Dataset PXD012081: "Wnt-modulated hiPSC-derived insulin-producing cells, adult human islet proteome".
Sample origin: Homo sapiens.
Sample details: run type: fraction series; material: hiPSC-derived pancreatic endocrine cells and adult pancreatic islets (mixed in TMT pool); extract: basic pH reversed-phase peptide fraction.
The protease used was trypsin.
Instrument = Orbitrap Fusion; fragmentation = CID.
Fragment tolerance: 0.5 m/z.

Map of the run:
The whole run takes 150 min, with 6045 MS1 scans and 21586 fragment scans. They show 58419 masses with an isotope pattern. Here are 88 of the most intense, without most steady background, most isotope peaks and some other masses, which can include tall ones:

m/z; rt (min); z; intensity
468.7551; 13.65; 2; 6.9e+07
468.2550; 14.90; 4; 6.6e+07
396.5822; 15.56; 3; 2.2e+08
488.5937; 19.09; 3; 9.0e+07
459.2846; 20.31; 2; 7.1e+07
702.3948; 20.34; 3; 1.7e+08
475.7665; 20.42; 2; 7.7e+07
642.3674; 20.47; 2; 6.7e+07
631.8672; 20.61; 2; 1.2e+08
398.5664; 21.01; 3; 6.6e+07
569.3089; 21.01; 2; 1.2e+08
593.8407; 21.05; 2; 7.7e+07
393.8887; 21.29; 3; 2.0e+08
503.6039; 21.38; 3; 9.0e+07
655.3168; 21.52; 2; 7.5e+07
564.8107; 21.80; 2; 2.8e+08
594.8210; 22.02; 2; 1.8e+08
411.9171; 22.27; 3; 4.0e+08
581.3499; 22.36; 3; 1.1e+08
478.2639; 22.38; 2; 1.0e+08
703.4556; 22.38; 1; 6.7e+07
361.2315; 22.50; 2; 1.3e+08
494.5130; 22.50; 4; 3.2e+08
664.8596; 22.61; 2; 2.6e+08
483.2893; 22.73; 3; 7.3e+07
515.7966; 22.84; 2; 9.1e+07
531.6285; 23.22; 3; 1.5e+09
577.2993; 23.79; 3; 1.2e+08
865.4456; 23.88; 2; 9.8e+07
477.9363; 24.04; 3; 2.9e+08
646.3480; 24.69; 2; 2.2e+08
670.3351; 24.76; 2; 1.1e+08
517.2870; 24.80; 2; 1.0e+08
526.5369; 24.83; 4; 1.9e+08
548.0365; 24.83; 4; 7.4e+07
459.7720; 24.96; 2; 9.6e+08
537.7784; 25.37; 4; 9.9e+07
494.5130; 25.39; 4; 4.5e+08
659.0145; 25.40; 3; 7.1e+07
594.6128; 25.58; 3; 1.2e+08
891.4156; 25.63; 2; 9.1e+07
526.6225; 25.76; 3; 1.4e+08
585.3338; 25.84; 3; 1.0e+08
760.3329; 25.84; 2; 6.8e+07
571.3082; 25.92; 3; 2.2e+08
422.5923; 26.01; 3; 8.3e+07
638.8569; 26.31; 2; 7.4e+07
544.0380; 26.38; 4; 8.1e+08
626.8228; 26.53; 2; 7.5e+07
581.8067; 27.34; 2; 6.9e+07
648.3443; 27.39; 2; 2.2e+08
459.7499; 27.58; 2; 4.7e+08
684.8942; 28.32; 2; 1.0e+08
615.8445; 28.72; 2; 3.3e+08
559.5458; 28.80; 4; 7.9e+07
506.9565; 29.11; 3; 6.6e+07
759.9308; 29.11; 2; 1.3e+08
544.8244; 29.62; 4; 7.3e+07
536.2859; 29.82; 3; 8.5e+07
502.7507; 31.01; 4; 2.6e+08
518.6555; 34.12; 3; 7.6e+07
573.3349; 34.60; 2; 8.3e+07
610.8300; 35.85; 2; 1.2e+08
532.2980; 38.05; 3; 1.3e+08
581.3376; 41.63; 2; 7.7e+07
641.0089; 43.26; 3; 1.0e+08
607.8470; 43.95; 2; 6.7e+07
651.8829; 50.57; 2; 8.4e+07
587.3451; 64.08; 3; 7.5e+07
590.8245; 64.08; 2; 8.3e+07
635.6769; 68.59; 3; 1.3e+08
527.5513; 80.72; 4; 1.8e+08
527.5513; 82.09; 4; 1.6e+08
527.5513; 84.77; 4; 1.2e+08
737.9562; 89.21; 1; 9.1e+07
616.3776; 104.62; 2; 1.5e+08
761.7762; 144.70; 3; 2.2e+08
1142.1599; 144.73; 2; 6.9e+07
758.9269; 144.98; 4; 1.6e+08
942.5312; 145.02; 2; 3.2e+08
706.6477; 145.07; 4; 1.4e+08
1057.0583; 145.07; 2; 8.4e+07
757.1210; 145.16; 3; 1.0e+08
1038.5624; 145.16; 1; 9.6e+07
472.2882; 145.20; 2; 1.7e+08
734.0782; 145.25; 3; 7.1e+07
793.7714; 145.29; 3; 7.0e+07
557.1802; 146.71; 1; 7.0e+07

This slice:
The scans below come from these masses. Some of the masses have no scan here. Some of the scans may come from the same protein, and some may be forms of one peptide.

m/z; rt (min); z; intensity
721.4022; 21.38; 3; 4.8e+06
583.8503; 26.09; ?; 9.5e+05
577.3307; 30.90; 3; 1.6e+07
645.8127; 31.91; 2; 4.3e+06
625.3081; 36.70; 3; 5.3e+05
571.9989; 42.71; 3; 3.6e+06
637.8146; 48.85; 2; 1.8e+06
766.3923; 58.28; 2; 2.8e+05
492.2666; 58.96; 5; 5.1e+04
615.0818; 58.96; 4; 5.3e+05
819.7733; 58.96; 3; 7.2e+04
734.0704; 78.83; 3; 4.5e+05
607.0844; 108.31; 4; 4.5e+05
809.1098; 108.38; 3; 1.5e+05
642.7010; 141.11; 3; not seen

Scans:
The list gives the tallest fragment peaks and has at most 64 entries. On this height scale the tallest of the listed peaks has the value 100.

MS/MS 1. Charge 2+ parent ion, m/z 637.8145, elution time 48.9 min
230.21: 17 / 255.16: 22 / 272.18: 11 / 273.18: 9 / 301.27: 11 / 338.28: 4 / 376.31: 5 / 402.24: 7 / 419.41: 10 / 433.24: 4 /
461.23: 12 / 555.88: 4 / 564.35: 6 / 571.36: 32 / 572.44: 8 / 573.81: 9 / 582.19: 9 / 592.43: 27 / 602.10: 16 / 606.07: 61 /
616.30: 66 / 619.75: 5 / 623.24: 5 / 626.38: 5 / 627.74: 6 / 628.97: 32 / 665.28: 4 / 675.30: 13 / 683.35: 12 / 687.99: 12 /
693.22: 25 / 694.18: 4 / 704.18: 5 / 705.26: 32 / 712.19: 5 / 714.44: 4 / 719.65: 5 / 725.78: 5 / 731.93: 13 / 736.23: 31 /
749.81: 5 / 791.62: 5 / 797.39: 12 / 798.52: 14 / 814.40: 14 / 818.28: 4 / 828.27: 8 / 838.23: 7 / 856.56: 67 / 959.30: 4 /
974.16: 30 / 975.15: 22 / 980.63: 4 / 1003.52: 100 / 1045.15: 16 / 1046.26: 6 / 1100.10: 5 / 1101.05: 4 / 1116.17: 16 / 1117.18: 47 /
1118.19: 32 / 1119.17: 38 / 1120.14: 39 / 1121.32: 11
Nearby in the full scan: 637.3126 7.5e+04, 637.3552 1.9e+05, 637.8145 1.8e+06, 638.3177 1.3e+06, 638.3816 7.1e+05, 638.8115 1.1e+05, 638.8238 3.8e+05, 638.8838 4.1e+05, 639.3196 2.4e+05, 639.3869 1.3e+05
Candidate: (tmt)-AC(cam)MTYFPR
Chance of being right: 0.99
Protein: Proline-, glutamic acid- and leucine-rich protein 1 (PELP1, Q8IZL8)
Peak labels: 255.16 (y2-NH3); 272.18 (y2); 301.27 (b1); 402.24 (y3-NH3); 419.41 (y3); 433.24 (a2); 461.23 (b2); 582.19 (y4); 592.43 (b3); 628.97 (parent-H2O^2); 675.30 (b4-H2O); 683.35 (y5); 693.22 (b4); 694.18 (b4 13C); 797.39 (y6-NH3); 814.40 (y6); 856.56 (b5); 974.16 (y7); 975.15 (y7 13C); 1003.52 (b6)

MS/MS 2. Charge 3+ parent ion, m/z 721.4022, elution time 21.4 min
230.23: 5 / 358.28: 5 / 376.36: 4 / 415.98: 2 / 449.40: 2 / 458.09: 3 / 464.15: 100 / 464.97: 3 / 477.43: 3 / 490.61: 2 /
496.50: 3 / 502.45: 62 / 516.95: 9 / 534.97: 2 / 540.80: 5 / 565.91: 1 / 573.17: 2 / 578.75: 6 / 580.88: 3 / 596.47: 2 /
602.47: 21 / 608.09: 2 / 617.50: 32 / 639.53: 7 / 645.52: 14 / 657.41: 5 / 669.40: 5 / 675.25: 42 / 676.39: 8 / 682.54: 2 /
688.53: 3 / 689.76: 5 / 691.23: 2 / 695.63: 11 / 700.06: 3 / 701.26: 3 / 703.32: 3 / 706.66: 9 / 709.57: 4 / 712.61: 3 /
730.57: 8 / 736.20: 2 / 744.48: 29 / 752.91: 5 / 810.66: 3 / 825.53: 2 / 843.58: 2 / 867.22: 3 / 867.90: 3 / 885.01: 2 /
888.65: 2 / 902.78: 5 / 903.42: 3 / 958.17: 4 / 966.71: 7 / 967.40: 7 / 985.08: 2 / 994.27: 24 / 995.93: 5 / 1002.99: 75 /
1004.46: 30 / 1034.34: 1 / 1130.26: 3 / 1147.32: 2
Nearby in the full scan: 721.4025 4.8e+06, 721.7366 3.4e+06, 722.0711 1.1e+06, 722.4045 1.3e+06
Candidate: (ac)-GEEANDDK(tmt)K(tmt)PTTK(tmt)
Chance of being right: 0.99
Protein: Polyribonucleotide 5'-hydroxyl-kinase Clp1 (CLP1, Q92989)
Peak labels: 376.36 (y1); 464.15 (y6^3); 477.43 (y2); 502.45 (y7^3); 516.95 (y5^2); 602.47 (y10^3); 645.52 (y11^3); 657.41 (y4-H2O); 675.25 (y4); 676.39 (y4 13C); 695.63 (y6^2); 752.91 (y7^2); 810.66 (y8^2)

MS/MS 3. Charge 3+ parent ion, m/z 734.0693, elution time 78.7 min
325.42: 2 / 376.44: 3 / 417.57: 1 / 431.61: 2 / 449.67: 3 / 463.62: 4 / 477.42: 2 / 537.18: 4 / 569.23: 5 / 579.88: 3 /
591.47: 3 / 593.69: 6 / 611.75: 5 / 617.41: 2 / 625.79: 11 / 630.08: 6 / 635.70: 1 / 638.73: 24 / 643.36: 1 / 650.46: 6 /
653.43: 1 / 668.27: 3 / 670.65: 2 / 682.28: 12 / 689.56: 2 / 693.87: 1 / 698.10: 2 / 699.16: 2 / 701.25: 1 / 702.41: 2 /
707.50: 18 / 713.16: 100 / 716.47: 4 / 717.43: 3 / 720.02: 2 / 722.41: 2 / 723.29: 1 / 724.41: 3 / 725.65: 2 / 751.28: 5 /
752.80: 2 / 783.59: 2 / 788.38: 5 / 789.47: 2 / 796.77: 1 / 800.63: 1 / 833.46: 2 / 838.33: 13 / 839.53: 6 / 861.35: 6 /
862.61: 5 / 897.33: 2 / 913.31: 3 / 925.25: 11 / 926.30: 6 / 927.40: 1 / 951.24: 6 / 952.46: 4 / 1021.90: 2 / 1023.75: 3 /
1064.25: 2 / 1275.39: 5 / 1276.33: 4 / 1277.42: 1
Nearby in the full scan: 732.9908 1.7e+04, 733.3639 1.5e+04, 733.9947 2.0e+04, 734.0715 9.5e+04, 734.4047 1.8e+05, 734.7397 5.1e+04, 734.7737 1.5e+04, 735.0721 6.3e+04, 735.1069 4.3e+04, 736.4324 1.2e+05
Candidate: (tmt)-M(ox)LLNAHPNLLSC(cam)NTK(tmt)
Chance of being right: 0.99
Protein: Ankyrin repeat and SAM domain-containing protein 1A (ANKS1A, Q92625)
Peak labels: 625.79 (b9^2); 638.73 (y9^2); 682.28 (b10^2); 751.28 (y4); 788.38 (b5); 789.47 (b5 13C); 838.33 (y5); 862.61 (b13^2); 925.25 (b6); 926.30 (b6 13C); 951.24 (y6); 1275.39 (y9); 1276.33 (y9 13C)

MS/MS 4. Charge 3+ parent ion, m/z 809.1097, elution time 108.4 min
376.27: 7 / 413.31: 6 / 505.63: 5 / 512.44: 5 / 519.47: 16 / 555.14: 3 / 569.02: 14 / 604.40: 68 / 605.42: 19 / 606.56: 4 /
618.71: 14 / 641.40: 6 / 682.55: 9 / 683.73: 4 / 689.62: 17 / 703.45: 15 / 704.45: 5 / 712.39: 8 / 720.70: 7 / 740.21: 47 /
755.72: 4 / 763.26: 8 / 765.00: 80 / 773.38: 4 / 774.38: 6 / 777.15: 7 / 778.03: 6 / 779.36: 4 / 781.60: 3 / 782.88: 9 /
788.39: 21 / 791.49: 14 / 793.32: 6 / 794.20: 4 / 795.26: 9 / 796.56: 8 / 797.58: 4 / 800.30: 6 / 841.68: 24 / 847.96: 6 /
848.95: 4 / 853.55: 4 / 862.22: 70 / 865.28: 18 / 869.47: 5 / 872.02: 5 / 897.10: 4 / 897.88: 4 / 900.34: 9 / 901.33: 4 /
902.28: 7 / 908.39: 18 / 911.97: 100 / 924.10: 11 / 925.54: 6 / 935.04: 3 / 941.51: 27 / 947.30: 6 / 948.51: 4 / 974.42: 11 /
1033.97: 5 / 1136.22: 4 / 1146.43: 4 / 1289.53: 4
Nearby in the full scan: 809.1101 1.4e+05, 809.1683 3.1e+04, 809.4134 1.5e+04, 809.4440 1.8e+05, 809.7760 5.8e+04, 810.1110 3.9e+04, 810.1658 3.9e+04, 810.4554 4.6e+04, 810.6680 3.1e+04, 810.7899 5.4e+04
Candidate: (tmt)-LYEQHHVVQDMLVPMK(tmt)
Chance of being right: 0.99
Protein: Delta(24)-sterol reductase (DHCR24, Q15392)
Peak labels: 376.27 (y1); 519.47 (b6^2); 569.02 (b7^2); 604.40 (y3); 605.42 (y3 13C); 618.71 (b8^2); 682.55 (b9^2); 703.45 (y4); 704.45 (y4 13C); 740.21 (b10^2); 796.56 (b11-H2O^2); 862.22 (b12^2); 900.34 (b5); 901.33 (b5 13C); 911.97 (b13^2); 1289.53 (y9)

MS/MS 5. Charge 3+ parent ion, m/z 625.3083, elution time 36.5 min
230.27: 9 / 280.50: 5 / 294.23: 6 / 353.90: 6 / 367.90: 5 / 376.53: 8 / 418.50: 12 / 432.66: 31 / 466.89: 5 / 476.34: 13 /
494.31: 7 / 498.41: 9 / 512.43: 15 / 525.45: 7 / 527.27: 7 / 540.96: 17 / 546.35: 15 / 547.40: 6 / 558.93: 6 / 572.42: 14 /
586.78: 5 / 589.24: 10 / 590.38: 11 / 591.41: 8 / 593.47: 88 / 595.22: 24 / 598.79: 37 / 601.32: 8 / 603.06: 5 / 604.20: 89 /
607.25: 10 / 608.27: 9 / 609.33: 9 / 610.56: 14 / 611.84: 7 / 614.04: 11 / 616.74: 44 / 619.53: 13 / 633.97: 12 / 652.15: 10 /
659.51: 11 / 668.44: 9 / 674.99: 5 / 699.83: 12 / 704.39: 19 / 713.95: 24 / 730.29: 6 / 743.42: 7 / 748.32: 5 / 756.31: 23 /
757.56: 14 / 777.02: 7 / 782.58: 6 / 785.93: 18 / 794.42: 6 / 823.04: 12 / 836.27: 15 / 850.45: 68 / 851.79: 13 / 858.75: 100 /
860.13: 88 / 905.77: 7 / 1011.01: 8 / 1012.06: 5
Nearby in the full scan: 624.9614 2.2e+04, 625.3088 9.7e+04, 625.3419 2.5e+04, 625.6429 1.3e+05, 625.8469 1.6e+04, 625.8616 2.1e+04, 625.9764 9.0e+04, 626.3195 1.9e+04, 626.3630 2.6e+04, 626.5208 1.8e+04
Candidate: (tmt)-K(tmt)FEC(cam)GWC(cam)SGER
Chance of being right: 0.99
Protein: Plexin-A2 (PLXNA2, O75051)
Peak labels: 294.23 (b1^2); 367.90 (b2^2); 432.66 (b3^2); 512.43 (b4^2); 540.96 (b5^2); 619.53 (parent-H2O^3); 633.97 (b6^2); 713.95 (b7^2); 757.56 (b8^2); 785.93 (b9^2); 794.42 (y6); 850.45 (b10^2)

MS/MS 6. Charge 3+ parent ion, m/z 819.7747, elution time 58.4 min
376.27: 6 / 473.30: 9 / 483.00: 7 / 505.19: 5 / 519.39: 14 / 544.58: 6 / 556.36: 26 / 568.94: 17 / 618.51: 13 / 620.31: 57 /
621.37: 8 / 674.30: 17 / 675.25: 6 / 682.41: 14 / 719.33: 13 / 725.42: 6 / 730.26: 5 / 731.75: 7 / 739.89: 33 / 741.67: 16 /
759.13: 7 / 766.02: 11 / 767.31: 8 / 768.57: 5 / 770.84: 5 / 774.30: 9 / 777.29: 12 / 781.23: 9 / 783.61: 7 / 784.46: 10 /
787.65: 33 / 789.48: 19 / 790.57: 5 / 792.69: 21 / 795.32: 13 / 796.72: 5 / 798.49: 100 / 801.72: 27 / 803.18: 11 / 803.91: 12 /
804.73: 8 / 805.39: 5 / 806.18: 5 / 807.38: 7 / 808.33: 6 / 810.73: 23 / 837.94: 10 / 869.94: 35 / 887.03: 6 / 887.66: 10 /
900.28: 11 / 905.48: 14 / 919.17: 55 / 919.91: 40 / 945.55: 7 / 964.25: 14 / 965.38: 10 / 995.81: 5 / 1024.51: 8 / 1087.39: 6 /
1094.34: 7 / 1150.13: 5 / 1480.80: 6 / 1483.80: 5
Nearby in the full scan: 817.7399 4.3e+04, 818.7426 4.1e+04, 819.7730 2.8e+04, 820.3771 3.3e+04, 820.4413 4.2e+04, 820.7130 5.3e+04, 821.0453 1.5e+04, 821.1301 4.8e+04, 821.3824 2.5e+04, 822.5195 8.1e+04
Compared with scan 4, this peptide measures about 32.00 Da heavier. Recurring here: that scan's b5, b6^2, b7^2, b8^2, b9^2, b10^2 and y1.
Candidate: (tmt)-LYEQHHVVQDM(ox)LVPM(ox)K(tmt)
Chance of being right: 0.99
Protein: Delta(24)-sterol reductase (DHCR24, Q15392)
Peak labels: 376.27 (y1); 519.39 (b6^2); 568.94 (b7^2); 618.51 (b8^2); 620.31 (y3); 621.37 (y3 13C); 682.41 (b9^2); 719.33 (y4); 739.89 (b10^2); 869.94 (b12^2); 900.28 (b5); 919.17 (b13^2)

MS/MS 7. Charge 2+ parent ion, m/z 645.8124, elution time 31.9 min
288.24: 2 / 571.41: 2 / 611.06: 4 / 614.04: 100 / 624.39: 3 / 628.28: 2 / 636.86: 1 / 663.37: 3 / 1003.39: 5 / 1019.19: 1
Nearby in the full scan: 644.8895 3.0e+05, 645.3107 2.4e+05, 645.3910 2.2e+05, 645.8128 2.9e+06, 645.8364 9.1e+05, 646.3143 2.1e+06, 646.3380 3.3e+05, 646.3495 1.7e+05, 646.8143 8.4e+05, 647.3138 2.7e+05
Candidate: (tmt)-AC(cam)M(ox)TYFPR
Chance of being right: 0.60
Protein: Proline-, glutamic acid- and leucine-rich protein 1 (PELP1, Q8IZL8), if the peptide is right
Peak labels: -

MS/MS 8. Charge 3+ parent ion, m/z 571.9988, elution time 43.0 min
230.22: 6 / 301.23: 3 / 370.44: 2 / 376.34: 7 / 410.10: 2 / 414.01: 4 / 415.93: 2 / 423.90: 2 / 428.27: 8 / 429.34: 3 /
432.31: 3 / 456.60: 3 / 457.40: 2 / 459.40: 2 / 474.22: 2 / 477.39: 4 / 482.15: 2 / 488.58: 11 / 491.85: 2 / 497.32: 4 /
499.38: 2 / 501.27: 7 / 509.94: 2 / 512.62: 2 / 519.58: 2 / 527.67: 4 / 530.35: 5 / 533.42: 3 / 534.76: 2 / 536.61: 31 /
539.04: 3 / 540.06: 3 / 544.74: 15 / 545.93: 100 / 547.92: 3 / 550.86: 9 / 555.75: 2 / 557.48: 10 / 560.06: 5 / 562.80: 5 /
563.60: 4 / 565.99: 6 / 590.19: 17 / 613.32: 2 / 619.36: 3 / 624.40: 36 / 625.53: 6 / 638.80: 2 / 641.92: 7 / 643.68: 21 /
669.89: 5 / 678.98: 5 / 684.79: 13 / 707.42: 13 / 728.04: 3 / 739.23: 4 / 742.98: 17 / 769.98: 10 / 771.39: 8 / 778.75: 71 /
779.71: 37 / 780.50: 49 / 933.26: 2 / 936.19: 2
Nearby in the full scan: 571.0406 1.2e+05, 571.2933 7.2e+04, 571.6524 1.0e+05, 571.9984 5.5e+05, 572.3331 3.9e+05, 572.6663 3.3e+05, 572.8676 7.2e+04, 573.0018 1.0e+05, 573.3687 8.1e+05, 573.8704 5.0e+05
Candidate: (tmt)-AMGK(tmt)EDFTK(tmt)
Chance of being right: 0.99
Protein: Dihydropyrimidinase-related protein 5 (DPYSL5, Q9BPU6)
Peak labels: 301.23 (b1); 376.34 (y1); 423.90 (b4^2); 432.31 (b2); 477.39 (y2); 488.58 (b5^2); 545.93 (b6^2); 619.36 (b7^2); 624.40 (y3); 625.53 (y3 13C); 641.92 (y7^2); 669.89 (b8^2); 707.42 (y8^2)

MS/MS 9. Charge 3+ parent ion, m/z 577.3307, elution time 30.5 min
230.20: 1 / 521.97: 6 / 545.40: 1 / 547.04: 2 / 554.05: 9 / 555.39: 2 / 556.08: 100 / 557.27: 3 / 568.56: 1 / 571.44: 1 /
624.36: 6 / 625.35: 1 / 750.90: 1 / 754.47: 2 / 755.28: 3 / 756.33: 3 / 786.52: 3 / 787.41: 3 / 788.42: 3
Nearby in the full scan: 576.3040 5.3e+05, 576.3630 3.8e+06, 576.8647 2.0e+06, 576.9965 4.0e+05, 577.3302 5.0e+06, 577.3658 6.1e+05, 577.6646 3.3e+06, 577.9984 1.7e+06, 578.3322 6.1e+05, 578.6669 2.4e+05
Candidate: (tmt)-AM(ox)GK(tmt)EDFTK(tmt)
Chance of being right: 0.60
Protein: Dihydropyrimidinase-related protein 5 (DPYSL5, Q9BPU6), if the peptide is right
Peak labels: 554.05 (b6^2); 624.36 (y3); 625.35 (y3 13C)

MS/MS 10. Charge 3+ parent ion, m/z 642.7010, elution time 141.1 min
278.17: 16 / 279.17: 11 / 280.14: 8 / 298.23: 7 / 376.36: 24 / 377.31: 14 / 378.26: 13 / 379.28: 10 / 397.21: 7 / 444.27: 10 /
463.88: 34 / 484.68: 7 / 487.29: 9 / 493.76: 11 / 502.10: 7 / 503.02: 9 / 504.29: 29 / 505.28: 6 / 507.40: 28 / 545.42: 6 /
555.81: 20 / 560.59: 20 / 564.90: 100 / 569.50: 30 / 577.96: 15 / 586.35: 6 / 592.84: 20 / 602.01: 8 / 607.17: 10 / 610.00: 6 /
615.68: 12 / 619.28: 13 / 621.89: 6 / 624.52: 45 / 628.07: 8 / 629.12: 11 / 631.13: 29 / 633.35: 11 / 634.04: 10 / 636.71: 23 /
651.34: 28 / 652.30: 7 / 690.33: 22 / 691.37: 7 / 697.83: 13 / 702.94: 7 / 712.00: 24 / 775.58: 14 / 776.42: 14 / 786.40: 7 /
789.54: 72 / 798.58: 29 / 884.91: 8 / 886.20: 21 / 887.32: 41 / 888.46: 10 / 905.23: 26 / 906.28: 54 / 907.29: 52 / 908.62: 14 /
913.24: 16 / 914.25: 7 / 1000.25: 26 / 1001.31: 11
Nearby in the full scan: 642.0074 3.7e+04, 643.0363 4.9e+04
Candidate: (tmt)-YILAVHSDFFQK(tmt)
Chance of being right: 0.99
Protein: Inhibitor of Bruton tyrosine kinase (IBTK, Q9P2D0)
Peak labels: 376.36 (y1); 463.88 (b6^2); 487.29 (y2-NH3); 504.29 (y2); 505.28 (y2 13C); 507.40 (b7^2); 564.90 (b8^2); 569.50 (y7^2); 610.00 (y8-H2O^2); 619.28 (b3 or y8^2); 633.35 (y3-H2O); 636.71 (parent-H2O^3); 651.34 (y3); 652.30 (y3 13C); 690.33 (b4); 691.37 (b4 13C); 712.00 (b10^2); 789.54 (b5); 798.58 (y4)

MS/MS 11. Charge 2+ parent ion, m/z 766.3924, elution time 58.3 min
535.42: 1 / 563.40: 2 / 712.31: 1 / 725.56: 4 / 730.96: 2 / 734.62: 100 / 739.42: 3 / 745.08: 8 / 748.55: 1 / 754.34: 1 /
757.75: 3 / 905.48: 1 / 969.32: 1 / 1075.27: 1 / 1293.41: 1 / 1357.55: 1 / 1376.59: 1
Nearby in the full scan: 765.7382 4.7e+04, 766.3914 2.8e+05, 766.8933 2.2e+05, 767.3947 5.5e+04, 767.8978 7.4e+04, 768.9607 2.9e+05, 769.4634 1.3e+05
Candidate: (tmt)-YGIGFTNM(ox)VER
Chance of being right: 0.60
Close rivals: (tmt)-PRIEDEEC(cam)VR (confidence 0.10)
Protein: G/T mismatch-specific thymine DNA glycosylase (TDG, Q13569), if the peptide is right
Peak labels under the best match: 739.42 (a5); 1357.55 (b10)

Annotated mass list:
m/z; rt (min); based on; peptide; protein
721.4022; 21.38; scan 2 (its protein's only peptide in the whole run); (ac)-GEEANDDK(tmt)K(tmt)PTTK(tmt); CLP1 (rests on one peptide)
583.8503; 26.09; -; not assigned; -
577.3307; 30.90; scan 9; (tmt)-AM(ox)GK(tmt)EDFTK(tmt) (uncertain); DPYSL5, if the peptide is right
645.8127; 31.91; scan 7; (tmt)-AC(cam)M(ox)TYFPR (uncertain); PELP1, if the peptide is right
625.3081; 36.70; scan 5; (tmt)-K(tmt)FEC(cam)GWC(cam)SGER; PLXNA2
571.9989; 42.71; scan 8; (tmt)-AMGK(tmt)EDFTK(tmt); DPYSL5
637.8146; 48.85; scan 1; (tmt)-AC(cam)MTYFPR; PELP1
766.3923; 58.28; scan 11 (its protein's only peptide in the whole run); (tmt)-YGIGFTNM(ox)VER (uncertain); TDG, if the peptide is right (rests on one peptide)
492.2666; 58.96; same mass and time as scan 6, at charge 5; (tmt)-LYEQHHVVQDM(ox)LVPM(ox)K(tmt); DHCR24
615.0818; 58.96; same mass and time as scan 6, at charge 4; (tmt)-LYEQHHVVQDM(ox)LVPM(ox)K(tmt); DHCR24
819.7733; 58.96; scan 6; (tmt)-LYEQHHVVQDM(ox)LVPM(ox)K(tmt); DHCR24
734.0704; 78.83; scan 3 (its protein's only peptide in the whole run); (tmt)-M(ox)LLNAHPNLLSC(cam)NTK(tmt); ANKS1A (rests on one peptide)
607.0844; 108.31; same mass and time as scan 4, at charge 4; (tmt)-LYEQHHVVQDMLVPMK(tmt); DHCR24
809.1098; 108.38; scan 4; (tmt)-LYEQHHVVQDMLVPMK(tmt); DHCR24
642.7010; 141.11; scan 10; (tmt)-YILAVHSDFFQK(tmt); IBTK